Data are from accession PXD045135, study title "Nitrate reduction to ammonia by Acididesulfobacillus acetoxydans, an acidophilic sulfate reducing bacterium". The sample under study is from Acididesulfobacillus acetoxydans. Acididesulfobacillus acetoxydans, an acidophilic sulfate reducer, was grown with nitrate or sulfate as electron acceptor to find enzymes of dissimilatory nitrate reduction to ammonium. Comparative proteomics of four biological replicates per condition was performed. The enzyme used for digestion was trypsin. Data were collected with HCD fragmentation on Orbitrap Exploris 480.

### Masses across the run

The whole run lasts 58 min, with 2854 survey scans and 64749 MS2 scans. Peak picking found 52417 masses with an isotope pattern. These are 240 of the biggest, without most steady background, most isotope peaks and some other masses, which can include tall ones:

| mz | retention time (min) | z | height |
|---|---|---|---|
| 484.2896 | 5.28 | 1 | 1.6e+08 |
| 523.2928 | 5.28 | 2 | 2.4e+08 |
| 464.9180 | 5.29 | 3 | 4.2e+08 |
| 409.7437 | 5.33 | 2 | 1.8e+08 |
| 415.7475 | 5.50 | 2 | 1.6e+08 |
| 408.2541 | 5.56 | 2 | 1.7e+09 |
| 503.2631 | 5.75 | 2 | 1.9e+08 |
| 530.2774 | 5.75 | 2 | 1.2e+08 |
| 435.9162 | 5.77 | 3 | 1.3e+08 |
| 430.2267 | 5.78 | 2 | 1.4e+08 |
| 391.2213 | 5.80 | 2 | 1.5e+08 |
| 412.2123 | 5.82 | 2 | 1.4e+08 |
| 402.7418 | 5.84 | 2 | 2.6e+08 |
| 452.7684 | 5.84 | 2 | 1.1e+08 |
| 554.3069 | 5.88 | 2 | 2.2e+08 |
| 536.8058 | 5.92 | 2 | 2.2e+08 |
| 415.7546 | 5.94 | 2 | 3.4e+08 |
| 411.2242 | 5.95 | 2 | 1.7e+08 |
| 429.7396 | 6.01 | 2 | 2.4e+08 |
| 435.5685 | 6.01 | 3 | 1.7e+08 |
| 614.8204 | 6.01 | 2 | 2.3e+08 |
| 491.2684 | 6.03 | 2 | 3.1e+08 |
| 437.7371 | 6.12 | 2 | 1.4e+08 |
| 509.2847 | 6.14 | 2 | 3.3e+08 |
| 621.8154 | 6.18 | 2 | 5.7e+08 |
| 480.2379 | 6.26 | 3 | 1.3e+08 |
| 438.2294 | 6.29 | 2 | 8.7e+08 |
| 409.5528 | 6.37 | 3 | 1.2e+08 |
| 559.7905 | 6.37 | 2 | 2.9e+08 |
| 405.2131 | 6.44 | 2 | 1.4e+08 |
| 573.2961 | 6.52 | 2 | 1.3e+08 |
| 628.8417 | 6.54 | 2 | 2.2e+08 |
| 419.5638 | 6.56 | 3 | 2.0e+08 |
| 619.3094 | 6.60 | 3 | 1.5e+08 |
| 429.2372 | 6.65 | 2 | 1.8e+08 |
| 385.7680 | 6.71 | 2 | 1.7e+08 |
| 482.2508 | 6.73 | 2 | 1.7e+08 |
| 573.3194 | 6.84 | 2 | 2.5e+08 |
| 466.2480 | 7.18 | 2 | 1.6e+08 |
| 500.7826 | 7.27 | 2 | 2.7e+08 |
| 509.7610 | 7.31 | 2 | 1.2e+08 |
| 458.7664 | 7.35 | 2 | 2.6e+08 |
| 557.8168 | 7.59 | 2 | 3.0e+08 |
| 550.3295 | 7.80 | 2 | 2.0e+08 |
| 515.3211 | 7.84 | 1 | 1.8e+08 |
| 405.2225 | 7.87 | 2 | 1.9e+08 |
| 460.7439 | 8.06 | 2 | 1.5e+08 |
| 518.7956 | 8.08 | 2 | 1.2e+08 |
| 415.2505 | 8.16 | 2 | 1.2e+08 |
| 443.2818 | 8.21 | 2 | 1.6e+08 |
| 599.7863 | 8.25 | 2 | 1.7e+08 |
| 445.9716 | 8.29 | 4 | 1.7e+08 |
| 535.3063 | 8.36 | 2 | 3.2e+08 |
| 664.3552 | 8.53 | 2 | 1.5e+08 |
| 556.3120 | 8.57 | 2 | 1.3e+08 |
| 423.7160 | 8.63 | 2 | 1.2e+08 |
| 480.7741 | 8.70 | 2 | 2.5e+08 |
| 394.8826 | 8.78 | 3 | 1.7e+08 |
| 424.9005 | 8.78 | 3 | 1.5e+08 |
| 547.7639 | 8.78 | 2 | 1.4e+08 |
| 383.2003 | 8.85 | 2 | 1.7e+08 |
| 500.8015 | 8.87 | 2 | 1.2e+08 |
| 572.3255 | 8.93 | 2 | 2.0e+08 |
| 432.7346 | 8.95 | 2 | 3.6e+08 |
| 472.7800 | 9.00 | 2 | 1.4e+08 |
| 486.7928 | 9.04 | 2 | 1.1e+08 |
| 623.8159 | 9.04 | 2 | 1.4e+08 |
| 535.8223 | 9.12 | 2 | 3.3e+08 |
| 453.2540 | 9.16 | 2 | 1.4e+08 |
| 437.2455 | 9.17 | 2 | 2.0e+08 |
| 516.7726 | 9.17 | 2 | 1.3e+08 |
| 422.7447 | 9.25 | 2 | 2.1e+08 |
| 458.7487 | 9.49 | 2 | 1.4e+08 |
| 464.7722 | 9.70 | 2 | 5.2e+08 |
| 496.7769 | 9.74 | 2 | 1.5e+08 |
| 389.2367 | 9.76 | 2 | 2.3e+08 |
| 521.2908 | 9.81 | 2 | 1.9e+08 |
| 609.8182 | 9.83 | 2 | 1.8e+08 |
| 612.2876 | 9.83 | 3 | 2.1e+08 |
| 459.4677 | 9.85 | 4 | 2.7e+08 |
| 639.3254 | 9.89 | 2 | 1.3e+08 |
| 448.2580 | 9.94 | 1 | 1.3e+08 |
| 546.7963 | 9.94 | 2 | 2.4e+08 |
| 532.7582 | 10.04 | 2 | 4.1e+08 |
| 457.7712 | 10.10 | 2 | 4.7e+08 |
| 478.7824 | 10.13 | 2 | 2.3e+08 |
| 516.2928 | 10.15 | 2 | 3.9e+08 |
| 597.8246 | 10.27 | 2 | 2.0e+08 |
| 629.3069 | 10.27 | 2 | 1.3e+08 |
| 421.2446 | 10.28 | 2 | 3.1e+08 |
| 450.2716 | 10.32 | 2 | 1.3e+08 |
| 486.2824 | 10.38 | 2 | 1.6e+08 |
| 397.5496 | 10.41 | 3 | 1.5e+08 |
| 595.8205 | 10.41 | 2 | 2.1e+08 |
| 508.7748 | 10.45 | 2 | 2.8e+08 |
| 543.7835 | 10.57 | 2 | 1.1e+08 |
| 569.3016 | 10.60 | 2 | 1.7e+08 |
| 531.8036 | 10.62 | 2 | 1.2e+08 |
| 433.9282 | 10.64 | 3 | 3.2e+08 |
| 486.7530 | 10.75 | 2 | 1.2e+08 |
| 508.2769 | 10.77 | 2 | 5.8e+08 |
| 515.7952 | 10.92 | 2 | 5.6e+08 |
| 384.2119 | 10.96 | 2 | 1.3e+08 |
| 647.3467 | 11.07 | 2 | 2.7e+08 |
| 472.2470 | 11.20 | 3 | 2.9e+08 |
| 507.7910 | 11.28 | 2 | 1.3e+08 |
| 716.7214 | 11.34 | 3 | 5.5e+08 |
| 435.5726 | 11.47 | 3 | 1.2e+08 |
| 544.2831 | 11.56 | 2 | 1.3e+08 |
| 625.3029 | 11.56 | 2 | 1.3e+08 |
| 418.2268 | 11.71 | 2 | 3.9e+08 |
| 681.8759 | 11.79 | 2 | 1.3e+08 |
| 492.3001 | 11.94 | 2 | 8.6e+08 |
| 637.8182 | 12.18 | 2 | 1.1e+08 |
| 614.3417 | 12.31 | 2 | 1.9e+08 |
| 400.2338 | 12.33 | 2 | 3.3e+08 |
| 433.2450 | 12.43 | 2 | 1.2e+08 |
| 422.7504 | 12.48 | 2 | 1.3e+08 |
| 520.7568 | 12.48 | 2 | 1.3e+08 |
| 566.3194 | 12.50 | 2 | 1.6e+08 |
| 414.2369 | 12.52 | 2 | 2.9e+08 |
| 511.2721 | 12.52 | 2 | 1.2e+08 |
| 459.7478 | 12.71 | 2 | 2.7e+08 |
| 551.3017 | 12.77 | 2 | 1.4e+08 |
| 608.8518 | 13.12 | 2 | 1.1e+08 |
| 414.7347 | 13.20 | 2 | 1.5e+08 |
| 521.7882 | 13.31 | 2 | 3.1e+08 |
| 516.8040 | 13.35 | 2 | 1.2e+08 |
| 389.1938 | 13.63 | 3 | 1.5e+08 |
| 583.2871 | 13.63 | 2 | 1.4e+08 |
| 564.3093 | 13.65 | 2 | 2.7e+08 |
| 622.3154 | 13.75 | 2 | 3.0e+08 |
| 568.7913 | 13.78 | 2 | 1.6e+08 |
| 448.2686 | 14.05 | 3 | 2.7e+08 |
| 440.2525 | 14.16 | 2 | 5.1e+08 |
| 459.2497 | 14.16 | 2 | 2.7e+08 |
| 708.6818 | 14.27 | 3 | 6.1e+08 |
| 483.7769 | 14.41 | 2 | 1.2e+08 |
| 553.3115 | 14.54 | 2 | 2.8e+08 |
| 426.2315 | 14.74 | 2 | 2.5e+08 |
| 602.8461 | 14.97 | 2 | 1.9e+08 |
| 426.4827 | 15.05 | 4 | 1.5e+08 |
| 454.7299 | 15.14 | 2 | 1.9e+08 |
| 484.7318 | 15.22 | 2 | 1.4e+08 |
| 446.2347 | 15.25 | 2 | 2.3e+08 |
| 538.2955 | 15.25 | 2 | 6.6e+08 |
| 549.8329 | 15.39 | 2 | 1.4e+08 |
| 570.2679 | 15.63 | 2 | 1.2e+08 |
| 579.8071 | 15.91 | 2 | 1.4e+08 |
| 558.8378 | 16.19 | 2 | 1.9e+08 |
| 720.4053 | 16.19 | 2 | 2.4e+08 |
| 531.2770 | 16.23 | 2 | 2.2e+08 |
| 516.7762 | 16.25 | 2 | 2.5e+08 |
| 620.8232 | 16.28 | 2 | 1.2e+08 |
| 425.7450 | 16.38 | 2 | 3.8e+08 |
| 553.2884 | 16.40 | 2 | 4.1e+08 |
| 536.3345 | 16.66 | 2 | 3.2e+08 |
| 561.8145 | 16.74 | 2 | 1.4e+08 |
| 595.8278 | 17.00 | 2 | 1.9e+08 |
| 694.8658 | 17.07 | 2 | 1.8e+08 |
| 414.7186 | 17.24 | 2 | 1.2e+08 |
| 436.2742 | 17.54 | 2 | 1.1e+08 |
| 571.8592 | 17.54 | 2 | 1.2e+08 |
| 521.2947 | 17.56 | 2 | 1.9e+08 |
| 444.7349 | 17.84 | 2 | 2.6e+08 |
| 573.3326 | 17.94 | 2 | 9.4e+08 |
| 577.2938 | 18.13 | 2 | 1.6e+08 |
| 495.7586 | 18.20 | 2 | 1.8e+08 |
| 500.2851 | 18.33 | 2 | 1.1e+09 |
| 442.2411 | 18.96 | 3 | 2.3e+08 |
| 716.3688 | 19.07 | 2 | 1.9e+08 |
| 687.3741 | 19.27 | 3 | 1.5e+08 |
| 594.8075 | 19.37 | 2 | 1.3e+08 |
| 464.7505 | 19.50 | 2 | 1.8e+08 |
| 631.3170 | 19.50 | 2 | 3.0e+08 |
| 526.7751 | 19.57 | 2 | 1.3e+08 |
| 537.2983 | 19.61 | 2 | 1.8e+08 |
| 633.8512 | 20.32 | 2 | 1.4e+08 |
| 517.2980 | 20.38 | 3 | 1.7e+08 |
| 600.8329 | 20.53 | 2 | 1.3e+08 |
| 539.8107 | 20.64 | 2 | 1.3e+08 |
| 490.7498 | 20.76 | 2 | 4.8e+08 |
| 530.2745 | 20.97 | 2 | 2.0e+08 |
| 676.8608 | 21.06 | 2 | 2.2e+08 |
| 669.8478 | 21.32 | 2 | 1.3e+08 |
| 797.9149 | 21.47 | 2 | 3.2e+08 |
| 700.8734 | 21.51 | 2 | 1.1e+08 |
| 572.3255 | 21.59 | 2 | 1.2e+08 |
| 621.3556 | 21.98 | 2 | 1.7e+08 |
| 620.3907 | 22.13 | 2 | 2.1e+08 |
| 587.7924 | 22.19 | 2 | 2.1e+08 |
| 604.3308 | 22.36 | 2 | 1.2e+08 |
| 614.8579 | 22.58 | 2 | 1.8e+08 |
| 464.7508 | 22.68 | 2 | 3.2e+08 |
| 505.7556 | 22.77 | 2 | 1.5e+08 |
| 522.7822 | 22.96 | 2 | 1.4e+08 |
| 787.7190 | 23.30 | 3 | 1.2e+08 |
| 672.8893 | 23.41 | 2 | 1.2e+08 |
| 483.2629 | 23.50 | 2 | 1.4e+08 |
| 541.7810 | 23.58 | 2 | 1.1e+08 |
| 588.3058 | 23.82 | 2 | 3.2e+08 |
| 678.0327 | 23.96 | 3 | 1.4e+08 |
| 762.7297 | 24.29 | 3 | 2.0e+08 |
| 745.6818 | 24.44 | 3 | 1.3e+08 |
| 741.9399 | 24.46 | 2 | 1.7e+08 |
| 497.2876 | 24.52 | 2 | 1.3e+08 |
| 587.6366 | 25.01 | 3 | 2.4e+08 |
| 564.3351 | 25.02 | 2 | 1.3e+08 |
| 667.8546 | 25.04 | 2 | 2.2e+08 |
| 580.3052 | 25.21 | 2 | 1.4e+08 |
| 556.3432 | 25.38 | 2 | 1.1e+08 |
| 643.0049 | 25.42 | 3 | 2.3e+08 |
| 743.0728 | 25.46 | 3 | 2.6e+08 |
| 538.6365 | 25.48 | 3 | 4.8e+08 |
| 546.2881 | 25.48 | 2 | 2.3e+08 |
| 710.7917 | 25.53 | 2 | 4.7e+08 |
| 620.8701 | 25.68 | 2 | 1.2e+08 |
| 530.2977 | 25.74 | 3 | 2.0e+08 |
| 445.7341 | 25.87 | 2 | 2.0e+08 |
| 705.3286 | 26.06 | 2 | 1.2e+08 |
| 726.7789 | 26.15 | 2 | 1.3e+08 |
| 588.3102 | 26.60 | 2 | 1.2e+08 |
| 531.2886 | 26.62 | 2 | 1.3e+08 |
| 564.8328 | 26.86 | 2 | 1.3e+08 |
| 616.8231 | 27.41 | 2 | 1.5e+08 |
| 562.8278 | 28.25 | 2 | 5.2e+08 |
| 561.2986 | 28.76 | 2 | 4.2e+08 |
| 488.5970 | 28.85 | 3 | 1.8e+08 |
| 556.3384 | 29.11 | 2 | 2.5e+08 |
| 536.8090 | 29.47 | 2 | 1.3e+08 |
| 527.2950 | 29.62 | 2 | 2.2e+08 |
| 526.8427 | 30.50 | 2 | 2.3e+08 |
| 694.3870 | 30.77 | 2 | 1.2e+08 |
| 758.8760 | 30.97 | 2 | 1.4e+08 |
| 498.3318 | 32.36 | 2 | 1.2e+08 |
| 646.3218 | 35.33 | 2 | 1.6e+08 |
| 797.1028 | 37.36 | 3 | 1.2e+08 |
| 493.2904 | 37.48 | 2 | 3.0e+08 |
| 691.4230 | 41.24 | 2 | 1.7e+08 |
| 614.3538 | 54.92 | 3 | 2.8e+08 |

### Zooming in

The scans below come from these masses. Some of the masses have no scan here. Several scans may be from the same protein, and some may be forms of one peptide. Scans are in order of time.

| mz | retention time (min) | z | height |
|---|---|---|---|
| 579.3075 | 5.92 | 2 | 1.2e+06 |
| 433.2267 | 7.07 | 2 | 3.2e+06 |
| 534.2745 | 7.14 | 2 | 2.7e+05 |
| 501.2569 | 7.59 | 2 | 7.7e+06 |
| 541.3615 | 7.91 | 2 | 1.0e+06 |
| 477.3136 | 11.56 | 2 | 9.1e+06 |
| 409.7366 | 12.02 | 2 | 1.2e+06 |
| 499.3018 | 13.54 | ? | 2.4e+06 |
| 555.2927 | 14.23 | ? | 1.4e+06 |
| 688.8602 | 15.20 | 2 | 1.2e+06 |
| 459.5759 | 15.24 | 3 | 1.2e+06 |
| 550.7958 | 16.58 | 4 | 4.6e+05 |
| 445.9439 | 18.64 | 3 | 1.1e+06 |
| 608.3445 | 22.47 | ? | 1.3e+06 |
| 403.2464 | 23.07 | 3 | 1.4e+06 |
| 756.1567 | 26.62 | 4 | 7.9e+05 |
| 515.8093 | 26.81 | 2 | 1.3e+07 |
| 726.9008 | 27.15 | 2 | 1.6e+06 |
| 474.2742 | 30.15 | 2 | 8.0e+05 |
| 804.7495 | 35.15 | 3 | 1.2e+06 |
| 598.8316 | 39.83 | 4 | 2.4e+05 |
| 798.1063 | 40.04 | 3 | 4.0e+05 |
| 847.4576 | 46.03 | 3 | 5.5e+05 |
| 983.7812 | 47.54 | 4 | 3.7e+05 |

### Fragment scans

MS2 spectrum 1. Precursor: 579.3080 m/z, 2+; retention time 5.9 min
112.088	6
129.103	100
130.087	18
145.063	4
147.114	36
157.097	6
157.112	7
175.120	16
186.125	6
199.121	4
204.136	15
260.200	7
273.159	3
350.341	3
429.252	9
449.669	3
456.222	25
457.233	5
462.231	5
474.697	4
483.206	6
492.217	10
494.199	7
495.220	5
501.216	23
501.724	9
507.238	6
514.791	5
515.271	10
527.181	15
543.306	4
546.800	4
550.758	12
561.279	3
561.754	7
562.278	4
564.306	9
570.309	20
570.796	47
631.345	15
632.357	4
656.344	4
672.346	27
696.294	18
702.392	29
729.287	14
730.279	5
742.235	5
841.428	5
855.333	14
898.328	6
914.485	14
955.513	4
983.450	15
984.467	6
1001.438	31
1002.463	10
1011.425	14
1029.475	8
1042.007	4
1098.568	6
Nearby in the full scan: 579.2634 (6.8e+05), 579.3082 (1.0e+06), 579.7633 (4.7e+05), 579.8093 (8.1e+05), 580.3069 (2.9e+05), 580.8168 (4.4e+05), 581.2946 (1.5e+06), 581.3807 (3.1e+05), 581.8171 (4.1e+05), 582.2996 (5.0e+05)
Interpretation: RSPDSIGQAAR 0.98
Fragment assignments:
112.088: immonium R-NH3
157.112: y1-H2O
175.120: y1
456.222: b4
570.309: precursor-H2O²⁺
570.796: precursor-NH3²⁺
656.344: b6
702.392: y7
841.428: b8
914.485: y9
984.467: y10-NH3

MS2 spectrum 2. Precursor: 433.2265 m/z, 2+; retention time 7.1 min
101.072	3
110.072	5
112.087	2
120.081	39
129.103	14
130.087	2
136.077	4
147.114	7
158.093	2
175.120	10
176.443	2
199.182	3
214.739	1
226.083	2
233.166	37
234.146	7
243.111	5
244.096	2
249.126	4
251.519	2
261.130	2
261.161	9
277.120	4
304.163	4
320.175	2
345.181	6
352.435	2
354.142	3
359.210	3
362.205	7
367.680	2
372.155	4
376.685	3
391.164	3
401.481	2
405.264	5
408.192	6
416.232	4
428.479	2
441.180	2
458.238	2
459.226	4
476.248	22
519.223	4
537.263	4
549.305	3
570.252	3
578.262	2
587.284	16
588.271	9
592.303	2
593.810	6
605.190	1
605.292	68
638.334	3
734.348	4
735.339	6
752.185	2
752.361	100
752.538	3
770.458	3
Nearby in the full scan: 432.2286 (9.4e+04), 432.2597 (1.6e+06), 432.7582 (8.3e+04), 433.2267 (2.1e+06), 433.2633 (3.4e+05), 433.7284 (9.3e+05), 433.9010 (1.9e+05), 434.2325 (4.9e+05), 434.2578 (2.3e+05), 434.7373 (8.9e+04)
Interpretation: IFENQSK 0.99
Fragment assignments:
101.072: immonium Q
120.081: immonium F
129.103: y1-H2O
130.087: y1-NH3
147.114: y1
226.083: internal EN-H2O
233.166: a2
234.146: y2
243.111: internal NQ
244.096: internal EN
249.126: internal FE-CO
261.161: b2
277.120: internal FE
345.181: y3-NH3
354.142: internal ENQ-H2O
362.205: y3
367.680: y6-H2O²⁺
372.155: internal ENQ
376.685: y6²⁺
391.164: internal FEN
458.238: y4-H2O
459.226: y4-NH3
476.248: y4
519.223: internal FENQ
587.284: y5-H2O
588.271: y5-NH3
605.292: y5
734.348: y6-H2O
735.339: y6-NH3
752.361: y6

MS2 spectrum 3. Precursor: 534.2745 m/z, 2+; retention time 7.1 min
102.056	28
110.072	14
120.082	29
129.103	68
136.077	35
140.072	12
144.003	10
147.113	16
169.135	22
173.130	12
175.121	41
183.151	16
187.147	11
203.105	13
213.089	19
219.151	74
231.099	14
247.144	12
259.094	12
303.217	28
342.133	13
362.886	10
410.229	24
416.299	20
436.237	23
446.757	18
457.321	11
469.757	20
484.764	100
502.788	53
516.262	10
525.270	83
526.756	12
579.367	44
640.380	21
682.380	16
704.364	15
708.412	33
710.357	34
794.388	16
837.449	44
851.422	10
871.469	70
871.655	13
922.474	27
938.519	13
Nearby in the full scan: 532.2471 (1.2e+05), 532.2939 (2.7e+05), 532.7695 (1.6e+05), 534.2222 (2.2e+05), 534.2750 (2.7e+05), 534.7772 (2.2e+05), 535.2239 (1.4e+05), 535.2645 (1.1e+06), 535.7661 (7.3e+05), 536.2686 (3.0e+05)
Interpretation: ETEEYIKR 0.99
Fragment assignments:
102.056: a1
136.077: immonium Y
175.121: y1
203.105: a2
213.089: b2-H2O
231.099: b2
303.217: y2
342.133: b3-H2O
410.229: y6-H2O²⁺
416.299: y3
469.757: y7²⁺
525.270: precursor-H2O²⁺
579.367: y4
708.412: y5
837.449: y6

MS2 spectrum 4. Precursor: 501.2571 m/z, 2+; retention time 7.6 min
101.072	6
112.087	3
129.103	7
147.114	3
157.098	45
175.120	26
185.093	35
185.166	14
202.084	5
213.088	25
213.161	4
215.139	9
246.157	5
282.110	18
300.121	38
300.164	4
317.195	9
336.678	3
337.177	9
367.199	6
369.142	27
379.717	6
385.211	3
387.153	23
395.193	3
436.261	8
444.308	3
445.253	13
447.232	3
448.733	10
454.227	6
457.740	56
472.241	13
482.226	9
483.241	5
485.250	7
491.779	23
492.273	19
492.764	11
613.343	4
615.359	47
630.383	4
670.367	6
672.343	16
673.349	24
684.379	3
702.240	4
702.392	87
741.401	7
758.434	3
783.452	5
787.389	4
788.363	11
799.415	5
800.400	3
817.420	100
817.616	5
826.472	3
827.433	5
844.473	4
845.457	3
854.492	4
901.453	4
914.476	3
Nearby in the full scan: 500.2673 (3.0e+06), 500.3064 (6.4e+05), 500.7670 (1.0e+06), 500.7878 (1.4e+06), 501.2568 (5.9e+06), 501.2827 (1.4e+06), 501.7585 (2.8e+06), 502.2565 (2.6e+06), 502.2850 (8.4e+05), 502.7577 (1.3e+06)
Against scan 1, this peptide measures about 156.10 Da lighter. The peaks in common include scan 1's y1, y7 and y9. Moved by the same mass: scan 1's b4 to 300.121 (b3 here).
Interpretation: SPDSIGQAAR 0.99
Fragment assignments:
101.072: immonium Q
112.087: immonium R-NH3
157.098: a2
175.120: y1
185.093: b2
213.088: internal PD
246.157: y2
282.110: b3-H2O
300.121: b3
317.195: y3
369.142: b4-H2O
387.153: b4
445.253: y4
448.733: y9-H2O²⁺
457.740: y9²⁺
482.226: b5-H2O
485.250: y5-NH3
615.359: y6
684.379: y7-H2O
702.392: y7
799.415: y8-H2O
800.400: y8-NH3
817.420: y8
914.476: y9

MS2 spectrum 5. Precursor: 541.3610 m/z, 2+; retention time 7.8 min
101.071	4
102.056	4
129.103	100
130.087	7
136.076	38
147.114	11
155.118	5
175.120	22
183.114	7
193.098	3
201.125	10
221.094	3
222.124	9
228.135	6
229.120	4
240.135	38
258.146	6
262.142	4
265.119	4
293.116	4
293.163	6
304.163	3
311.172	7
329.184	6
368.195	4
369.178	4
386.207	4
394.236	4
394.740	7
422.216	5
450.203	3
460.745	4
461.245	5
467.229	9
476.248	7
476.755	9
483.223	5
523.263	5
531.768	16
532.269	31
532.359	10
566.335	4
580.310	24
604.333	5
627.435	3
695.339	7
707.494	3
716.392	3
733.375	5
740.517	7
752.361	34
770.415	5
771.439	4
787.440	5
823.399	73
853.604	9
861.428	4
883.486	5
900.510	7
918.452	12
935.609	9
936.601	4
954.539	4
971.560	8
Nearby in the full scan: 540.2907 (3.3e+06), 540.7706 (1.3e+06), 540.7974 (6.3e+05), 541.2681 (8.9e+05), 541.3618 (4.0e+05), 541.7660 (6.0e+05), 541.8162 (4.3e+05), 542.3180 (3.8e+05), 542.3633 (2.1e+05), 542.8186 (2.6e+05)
Interpretation: EVLLRPVKK 0.90
Fragment assignments:
102.056: a1
129.103: y1-H2O
130.087: y1-NH3
147.114: y1
201.125: a2
229.120: b2
532.359: precursor-H2O²⁺
627.435: y5
740.517: y6
853.604: y7
935.609: b8
Likely interfering peptide: EKAGDLYER (2+), giving y1 175.120, b2 258.146, y2 304.163, b3 329.184, b4 386.207, y3 467.229, y4 580.310, y5 695.339, y6 752.361, y7 823.399

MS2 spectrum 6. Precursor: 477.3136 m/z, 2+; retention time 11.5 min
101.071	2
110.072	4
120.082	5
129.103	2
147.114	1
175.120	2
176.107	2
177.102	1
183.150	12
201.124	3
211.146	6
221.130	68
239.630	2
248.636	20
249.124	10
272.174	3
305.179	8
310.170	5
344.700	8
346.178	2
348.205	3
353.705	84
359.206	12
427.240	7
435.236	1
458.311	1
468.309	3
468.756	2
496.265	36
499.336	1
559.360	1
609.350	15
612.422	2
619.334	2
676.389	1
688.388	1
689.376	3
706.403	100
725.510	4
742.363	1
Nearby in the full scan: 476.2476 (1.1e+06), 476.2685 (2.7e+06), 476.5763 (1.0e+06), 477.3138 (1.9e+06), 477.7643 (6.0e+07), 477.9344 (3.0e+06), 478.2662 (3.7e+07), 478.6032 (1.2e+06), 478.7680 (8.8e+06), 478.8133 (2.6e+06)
Against scan 5, this peptide measures about 128.09 Da lighter. Recurring here: scan 5's y1. Moved by the same mass: that scan's y5 to 499.336 (y4 here), y6 to 612.422 (y5 here), y7 to 725.510 (y6 here).
Interpretation: EVLLRPVK 0.90
Fragment assignments:
129.103: y1-H2O
147.114: y1
201.124: a2
468.309: precursor-H2O²⁺
499.336: y4
612.422: y5
725.510: y6
Likely interfering peptide: TFPLHSPR (2+), giving y1 175.120, b2 249.124, y2 272.174, b3 346.178, y3 359.206, y4 496.265, y5 609.350, y6 706.403

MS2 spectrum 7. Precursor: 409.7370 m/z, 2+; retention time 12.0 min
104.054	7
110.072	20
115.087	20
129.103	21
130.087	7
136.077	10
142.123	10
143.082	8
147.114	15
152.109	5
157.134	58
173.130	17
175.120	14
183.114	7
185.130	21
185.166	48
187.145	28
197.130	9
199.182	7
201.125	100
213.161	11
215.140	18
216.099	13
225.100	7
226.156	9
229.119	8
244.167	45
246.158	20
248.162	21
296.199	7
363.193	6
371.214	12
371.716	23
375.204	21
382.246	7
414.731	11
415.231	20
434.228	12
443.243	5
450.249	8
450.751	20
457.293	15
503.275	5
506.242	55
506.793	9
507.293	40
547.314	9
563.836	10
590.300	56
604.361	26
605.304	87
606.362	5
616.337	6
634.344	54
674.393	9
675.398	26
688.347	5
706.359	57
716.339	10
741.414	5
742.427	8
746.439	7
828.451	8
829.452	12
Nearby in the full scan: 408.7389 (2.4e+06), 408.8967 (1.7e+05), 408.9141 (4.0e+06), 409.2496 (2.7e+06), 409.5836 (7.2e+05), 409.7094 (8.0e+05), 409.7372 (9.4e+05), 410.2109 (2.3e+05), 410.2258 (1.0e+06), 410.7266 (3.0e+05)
Interpretation: ALSLADTK 0.99
Fragment assignments:
129.103: y1-H2O
130.087: y1-NH3
147.114: y1
157.134: a2
185.130: b2
244.167: a3
248.162: y2
363.193: y3
434.228: y4
547.314: y5
616.337: y6-H2O
634.344: y6

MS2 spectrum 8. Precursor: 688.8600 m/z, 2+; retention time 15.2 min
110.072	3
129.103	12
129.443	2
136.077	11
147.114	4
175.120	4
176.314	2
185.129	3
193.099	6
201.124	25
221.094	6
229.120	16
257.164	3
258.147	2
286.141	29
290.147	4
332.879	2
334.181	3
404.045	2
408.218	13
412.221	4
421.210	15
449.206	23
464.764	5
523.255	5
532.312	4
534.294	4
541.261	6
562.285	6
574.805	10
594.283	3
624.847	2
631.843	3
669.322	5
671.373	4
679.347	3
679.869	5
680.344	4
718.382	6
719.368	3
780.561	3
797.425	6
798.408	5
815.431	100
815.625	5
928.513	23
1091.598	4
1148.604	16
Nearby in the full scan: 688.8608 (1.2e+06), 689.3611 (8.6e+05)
Interpretation: DIGYLPGEKEQK 0.99
Fragment assignments:
129.103: y1-H2O
136.077: immonium Y
147.114: y1
193.099: internal GY-CO
201.124: a2
221.094: internal GY
229.120: b2
257.164: y2-H2O
258.147: a3
286.141: b3
334.181: internal IGY
408.218: y7²⁺
412.221: internal PGEK
421.210: a4
449.206: b4
464.764: y8²⁺
532.312: y4
534.294: a5
541.261: internal PGEKE
562.285: b5
574.805: y10²⁺
669.322: internal PGEKEQ
680.344: precursor-NH3²⁺
718.382: y6
797.425: y7-H2O
798.408: y7-NH3
815.431: y7
928.513: y8
1148.604: y10

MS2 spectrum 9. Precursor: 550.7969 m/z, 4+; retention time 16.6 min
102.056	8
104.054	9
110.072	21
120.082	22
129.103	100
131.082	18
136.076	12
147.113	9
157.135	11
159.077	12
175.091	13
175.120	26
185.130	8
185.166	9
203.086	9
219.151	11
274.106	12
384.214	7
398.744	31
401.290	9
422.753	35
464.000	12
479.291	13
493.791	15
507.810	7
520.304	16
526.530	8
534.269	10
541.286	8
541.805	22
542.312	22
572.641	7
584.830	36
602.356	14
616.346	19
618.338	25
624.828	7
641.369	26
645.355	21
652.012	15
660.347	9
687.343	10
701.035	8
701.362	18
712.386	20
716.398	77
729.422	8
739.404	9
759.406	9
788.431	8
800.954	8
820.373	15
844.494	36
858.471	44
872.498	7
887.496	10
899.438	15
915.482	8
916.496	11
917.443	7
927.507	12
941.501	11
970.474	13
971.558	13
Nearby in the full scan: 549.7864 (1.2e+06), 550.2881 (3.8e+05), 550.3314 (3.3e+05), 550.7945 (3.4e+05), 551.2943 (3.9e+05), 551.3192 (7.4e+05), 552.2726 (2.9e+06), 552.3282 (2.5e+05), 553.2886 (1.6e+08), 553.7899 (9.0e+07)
Interpretation: VFTHDGYVLEKDGRPIPTR 0.99
Fragment assignments:
102.056: immonium E
110.072: immonium H
120.082: immonium F
136.076: immonium Y
175.120: y1
219.151: a2
398.744: y7²⁺
464.000: y16⁴⁺
520.304: y9²⁺
572.641: y15³⁺
584.830: y10²⁺
618.338: y16³⁺
641.369: y11²⁺
652.012: y17³⁺
701.035: y18³⁺
800.954: y14²⁺
820.373: b7
858.471: y15²⁺
Likely interfering peptide: SGIKAEDLIR (2+), giving y3 401.290, y5 645.355, y6 716.398, y7 844.494

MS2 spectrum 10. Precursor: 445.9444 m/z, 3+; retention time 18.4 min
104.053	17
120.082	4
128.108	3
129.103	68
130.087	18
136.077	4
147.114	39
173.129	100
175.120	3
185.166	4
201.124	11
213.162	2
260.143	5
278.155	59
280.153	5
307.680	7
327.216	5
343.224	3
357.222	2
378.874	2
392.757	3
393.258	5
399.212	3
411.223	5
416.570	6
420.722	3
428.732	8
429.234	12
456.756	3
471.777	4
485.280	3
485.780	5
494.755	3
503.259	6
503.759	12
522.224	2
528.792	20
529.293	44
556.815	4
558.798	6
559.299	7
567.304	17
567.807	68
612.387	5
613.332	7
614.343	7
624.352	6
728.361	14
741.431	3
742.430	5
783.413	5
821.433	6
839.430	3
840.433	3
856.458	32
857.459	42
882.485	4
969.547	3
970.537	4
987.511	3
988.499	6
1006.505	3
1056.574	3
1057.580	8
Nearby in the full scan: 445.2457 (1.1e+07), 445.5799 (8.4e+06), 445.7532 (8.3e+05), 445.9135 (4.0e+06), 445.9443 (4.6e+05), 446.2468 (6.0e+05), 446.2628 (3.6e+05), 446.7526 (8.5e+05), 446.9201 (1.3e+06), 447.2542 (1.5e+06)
Interpretation: no peptide assigned

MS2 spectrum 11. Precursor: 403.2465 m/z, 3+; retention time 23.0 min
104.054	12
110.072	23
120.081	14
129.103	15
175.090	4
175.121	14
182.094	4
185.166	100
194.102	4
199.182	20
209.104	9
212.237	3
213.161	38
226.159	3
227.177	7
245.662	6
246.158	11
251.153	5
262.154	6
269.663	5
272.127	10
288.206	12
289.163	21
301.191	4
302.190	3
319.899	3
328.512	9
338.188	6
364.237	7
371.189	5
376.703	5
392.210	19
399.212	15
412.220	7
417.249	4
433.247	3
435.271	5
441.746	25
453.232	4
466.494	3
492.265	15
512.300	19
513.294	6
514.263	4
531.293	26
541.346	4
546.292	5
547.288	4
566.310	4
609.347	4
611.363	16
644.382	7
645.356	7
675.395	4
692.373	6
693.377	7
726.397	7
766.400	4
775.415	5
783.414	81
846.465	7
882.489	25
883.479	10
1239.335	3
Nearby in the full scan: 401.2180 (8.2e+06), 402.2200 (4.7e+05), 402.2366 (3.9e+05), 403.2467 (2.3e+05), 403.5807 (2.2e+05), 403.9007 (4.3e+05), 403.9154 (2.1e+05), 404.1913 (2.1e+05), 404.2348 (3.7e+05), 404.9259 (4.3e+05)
Interpretation: VIIVGDVLHSR 0.99
Fragment assignments:
110.072: immonium H
175.121: y1
185.166: a2
199.182: internal II-CO
213.161: b2
227.177: internal II
251.153: internal LH
262.154: y2
272.127: internal VGD
392.210: y7²⁺
399.212: y3
441.746: y8²⁺
512.300: y4
611.363: y5
726.397: y6
766.400: y7-NH3
783.414: y7
882.489: y8

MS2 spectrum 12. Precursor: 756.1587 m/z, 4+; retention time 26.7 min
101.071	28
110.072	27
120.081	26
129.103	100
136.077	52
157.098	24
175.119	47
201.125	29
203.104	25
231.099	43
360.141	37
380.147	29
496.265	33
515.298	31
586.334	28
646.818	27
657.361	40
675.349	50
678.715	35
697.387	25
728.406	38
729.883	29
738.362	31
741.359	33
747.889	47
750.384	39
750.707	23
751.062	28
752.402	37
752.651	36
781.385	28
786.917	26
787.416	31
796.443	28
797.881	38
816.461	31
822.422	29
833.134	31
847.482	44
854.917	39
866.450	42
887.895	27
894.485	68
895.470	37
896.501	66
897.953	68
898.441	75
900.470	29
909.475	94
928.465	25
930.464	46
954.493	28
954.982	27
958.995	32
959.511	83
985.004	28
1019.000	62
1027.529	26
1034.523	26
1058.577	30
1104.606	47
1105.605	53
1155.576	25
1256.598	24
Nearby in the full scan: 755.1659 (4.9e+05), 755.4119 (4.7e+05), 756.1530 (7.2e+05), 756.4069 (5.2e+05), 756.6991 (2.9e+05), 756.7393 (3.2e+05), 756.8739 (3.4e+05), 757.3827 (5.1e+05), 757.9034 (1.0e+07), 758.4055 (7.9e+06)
Interpretation: GVTTDGHILPLVSSANGTELVYVQEHKR via the M+1 peak 0.99
Fragment assignments:
101.071: immonium Q
110.072: immonium H
129.103: a2
136.077: immonium Y
157.098: b2
175.119: y1
496.265: b10²⁺
586.334: y9²⁺
729.883: y12²⁺
781.385: b8
786.917: y13²⁺
787.416: y13²⁺ iso1
796.443: y6
822.422: y14²⁺
909.475: y16²⁺
958.995: y17²⁺
959.511: y7
1058.577: y8
1104.606: b11
1105.605: b11 iso1

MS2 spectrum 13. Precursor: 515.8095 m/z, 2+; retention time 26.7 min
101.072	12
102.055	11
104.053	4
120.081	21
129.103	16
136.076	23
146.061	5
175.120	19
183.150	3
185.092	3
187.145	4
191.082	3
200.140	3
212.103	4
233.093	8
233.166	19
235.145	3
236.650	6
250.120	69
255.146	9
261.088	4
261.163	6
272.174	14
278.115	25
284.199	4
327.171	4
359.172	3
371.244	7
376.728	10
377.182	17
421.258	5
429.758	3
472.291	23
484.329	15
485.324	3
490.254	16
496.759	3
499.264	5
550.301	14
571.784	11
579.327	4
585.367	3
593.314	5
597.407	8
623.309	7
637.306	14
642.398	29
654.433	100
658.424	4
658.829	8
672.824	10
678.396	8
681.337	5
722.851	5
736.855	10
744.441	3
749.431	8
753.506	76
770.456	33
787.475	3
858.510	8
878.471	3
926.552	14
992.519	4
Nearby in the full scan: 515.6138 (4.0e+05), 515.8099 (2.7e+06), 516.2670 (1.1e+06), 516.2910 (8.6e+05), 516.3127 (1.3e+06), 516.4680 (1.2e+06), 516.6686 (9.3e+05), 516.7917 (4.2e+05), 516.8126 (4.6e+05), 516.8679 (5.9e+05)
Interpretation: NYVGLLVPR 0.99
Fragment assignments:
136.076: immonium Y
175.120: y1
250.120: a2
255.146: y2-NH3
261.088: b2-NH3
272.174: y2
278.115: b2
284.199: internal GLL
359.172: b3-H2O
371.244: y3
377.182: b3
484.329: y4
597.407: y5
654.433: y6
753.506: y7
Likely interfering peptide: PIRPDERDYMAQINEAKEFVR (5+), giving y3 421.258, y4 550.301, b5 579.327, y5 678.396, y6 749.431, y8 992.519

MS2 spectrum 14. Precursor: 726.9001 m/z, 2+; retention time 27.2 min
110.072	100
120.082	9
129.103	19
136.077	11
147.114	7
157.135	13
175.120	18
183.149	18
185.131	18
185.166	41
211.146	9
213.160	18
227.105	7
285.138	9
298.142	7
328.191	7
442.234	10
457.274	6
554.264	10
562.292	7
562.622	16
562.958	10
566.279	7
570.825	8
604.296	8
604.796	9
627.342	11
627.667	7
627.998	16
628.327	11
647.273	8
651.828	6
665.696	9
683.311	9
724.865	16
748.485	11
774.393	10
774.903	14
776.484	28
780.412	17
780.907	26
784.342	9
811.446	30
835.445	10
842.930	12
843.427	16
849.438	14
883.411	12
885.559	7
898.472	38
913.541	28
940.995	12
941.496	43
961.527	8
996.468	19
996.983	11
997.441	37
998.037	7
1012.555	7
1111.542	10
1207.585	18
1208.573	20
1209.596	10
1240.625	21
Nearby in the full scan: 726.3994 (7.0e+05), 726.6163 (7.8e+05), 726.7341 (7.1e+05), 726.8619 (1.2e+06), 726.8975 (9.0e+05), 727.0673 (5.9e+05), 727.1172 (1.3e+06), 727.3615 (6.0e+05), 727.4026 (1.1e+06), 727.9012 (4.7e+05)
Interpretation: IVDNLSPSYAFVK 0.90
Fragment assignments:
120.082: immonium F
129.103: y1-H2O
136.077: immonium Y
147.114: y1
185.166: a2
213.160: b2
328.191: b3
442.234: b4
627.342: y5
811.446: y7
898.472: y8
1207.585: b11
1240.625: y11
Likely interfering peptide: NPVRLPVHPEAFSDHPLWQEYSER (4+), giving y1 175.120, y4 554.264, b7 776.484, b8 913.541, y7 997.441

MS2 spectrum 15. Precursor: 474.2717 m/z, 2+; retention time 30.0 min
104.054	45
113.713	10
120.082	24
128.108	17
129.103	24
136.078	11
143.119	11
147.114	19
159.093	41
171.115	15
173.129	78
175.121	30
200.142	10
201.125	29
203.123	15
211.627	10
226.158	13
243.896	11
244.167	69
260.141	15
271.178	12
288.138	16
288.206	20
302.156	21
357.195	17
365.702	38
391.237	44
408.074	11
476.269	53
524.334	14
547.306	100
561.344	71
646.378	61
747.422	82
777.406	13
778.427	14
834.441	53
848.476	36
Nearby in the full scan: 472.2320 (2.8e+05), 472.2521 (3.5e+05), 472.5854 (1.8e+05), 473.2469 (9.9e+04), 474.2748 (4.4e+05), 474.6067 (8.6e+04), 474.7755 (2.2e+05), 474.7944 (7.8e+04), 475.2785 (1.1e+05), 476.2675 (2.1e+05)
Interpretation: VTWGIFPK 0.99
Fragment assignments:
120.082: immonium F
129.103: y1-H2O
143.119: internal GI-CO
147.114: y1
159.093: immonium W
171.115: internal GI
173.129: a2
201.125: b2
226.158: y2-H2O
244.167: y2
260.141: internal TW-CO
288.138: internal TW
357.195: internal WGI
365.702: y6-NH3²⁺
391.237: y3
561.344: y5
747.422: y6
848.476: y7

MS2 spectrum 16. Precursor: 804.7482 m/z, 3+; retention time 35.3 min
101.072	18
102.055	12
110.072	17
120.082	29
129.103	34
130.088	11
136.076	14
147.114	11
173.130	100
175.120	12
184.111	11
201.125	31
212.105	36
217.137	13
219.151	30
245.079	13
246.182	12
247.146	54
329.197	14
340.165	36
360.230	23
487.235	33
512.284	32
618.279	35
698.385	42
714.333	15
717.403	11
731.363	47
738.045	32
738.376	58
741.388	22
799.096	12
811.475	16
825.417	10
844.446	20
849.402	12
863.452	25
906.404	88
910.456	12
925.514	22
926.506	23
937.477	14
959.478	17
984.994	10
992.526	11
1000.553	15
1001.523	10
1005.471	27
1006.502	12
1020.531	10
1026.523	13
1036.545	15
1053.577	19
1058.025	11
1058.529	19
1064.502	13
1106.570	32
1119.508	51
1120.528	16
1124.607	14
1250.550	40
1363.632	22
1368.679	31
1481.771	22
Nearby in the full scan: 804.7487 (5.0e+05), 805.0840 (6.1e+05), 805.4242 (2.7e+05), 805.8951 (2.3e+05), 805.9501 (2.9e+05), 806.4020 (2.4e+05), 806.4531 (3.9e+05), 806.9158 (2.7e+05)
Interpretation: SIPNQFMIIDEAQNLSVHEVK 0.99
Fragment assignments:
101.072: immonium Q
102.055: immonium E
110.072: immonium H
120.082: immonium F
129.103: y1-H2O
130.088: y1-NH3
147.114: y1
173.130: a2
201.125: b2
246.182: y2
340.165: internal PNQ
487.235: internal PNQF
512.284: y4
698.385: y6
731.363: internal PNQFMI
738.045: y19³⁺
738.376: y19³⁺ iso1
741.388: y13²⁺
811.475: y7
863.452: y15²⁺
925.514: y8
1036.545: y9-NH3
1053.577: y9
1058.025: y18²⁺
1058.529: y18²⁺ iso1
1106.570: y19²⁺
1124.607: y10
1368.679: y12
1481.771: y13
Likely interfering peptide: FVLMNVGDFEEGPR (2+), giving y1 175.120, b2 247.146, y3 329.197, b3 360.230, y8 906.404, y9 1005.471, y10 1119.508, y11 1250.550, y12 1363.632

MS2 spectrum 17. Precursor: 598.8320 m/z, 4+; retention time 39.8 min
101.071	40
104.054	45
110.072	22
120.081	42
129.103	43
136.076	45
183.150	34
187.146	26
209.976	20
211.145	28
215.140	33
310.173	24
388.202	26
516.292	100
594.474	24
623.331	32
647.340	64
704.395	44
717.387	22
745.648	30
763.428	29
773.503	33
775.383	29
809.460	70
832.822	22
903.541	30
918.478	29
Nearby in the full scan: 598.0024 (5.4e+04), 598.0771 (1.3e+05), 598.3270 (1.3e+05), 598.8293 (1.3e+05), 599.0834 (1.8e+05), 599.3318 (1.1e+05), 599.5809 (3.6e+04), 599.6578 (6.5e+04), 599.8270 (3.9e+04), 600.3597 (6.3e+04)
Interpretation: VRPYMQPIYDNLEFLLRPK 0.90
Fragment assignments:
101.071: immonium Q
104.054: immonium M
120.081: immonium F
129.103: y1-H2O
136.076: immonium Y
183.150: internal PI-CO
211.145: internal PI
388.202: b6²⁺
516.292: b4
647.340: b5
704.395: y11²⁺
773.503: y6
775.383: b6
809.460: y13²⁺

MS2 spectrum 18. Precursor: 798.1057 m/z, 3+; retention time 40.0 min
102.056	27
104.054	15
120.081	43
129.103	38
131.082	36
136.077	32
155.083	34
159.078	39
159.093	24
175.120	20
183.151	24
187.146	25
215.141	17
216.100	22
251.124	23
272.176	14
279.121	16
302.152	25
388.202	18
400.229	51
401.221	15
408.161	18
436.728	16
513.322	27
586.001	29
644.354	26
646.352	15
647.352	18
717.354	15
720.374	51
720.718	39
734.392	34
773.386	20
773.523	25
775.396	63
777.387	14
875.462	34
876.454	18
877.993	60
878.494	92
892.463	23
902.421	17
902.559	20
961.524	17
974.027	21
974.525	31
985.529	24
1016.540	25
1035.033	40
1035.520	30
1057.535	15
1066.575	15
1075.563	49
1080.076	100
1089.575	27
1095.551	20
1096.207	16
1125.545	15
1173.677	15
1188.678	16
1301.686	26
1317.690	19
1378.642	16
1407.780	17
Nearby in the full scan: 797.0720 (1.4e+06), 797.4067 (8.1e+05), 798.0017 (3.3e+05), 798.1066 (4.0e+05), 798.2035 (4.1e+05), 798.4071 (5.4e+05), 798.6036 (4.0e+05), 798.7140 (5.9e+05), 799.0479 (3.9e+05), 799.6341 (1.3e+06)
Interpretation: VRPYMQPIYDNLEFLLRPK 0.60
Fragment assignments:
102.056: immonium E
104.054: immonium M
120.081: immonium F
129.103: y1-H2O
136.077: immonium Y
388.202: b6²⁺
436.728: b7²⁺
773.523: y6
775.396: b6
902.559: y7
985.529: b8
1066.575: b17-NH3²⁺
1407.780: y11
Likely interfering peptide: MFELNNITEMVVR (2+), giving y1 175.120, b3 408.161, y6 734.392, y8 961.524, y9 1075.563, y11 1317.690

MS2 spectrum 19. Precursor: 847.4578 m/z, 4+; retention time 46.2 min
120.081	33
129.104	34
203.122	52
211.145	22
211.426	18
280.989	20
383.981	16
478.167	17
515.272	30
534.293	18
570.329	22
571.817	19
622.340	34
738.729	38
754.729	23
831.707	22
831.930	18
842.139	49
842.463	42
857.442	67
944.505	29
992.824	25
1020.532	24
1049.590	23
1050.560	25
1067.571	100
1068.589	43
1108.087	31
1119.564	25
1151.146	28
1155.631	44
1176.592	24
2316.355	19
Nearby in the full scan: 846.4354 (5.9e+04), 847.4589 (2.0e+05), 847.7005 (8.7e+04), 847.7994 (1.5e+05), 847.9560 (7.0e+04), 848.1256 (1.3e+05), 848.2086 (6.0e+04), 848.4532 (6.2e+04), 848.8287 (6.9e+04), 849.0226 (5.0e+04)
Interpretation: unassigned

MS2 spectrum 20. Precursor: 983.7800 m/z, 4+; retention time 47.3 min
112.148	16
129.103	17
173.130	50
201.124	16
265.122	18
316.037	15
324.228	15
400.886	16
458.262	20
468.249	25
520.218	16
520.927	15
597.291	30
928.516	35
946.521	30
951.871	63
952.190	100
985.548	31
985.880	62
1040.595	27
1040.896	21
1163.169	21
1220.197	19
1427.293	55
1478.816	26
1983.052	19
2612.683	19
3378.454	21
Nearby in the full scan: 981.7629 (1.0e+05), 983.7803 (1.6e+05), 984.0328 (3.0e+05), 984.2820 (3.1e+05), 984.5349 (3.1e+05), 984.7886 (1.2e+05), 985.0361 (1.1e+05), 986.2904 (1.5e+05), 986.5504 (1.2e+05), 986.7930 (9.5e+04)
Interpretation: TVDGLESLYTPDGFLNMDLAKLLALQGKPTQVQEVK 0.60
Fragment assignments:
129.103: y1-H2O
173.130: a2
201.124: b2
468.249: b5-H2O
597.291: b6-H2O
928.516: y8
951.871: y26³⁺
985.548: y27³⁺
985.880: y27³⁺ iso1
1427.293: y26²⁺

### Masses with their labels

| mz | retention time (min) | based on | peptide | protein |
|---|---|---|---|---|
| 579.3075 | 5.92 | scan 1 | RSPDSIGQAAR | PIN domain protein (A0A8S0WWM7) |
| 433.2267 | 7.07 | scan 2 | IFENQSK | Aldolase-type TIM barrel (A0A8S0W5L8) |
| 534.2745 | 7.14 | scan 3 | ETEEYIKR | Uncharacterized protein (A0A8S0WN10) |
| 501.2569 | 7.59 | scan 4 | SPDSIGQAAR | PIN domain protein (A0A8S0WWM7) |
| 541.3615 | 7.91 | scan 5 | EVLLRPVKK | pyrB |
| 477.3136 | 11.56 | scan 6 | EVLLRPVK | pyrB |
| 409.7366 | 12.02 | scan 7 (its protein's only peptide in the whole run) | ALSLADTK | ACT domain-containing protein (A0A8S0Y464) (rests on one peptide) |
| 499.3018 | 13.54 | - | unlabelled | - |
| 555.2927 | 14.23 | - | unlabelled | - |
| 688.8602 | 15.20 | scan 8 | DIGYLPGEKEQK | PIN domain protein (A0A8S0WWM7) |
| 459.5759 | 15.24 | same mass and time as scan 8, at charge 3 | DIGYLPGEKEQK | PIN domain protein (A0A8S0WWM7) |
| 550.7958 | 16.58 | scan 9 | VFTHDGYVLEKDGRPIPTR | CRISPR-associated protein Cas5, N-terminal (A0A8S0Y4B0) |
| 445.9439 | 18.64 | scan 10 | unlabelled | - |
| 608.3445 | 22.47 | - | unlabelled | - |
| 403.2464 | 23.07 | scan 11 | VIIVGDVLHSR | pyrB |
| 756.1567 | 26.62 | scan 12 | GVTTDGHILPLVSSANGTELVYVQEHKR via the M+1 peak | PIN domain protein (A0A8S0WWM7) |
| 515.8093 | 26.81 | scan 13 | NYVGLLVPR | Haloacid dehalogenase domain protein hydrolase (A0A8S0X4Q8) |
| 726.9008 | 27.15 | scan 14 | IVDNLSPSYAFVK | Membrane-fusion protein (A0A8S0WQV0) |
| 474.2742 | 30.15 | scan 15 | VTWGIFPK | PIN domain protein (A0A8S0WWM7) |
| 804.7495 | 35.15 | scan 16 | SIPNQFMIIDEAQNLSVHEVK | PIN domain protein (A0A8S0WWM7) |
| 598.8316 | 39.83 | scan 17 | VRPYMQPIYDNLEFLLRPK | PIN domain protein (A0A8S0WWM7) |
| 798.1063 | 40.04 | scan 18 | VRPYMQPIYDNLEFLLRPK (uncertain) | PIN domain protein (A0A8S0WWM7), if the peptide is right |
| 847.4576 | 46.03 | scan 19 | unlabelled | - |
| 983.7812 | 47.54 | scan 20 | TVDGLESLYTPDGFLNMDLAKLLALQGKPTQVQEVK (uncertain) | Membrane-fusion protein (A0A8S0WQV0), if the peptide is right |

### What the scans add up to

- Scans 1, 4, 8, 12, 15, 16 and 17: 7 peptides of PIN domain protein (DEACI_1044, A0A8S0WWM7). These scans cover residues 42-52, 189-224, 286-316 and 357-377 of its 444 residues. Scan 18 may belong here too.
- Scans 5, 6 and 11: 3 peptides of Aspartate carbamoyltransferase (pyrB, A0A8S0W9S8). These scans cover residues 30-38 and 158-168 of its 310 residues.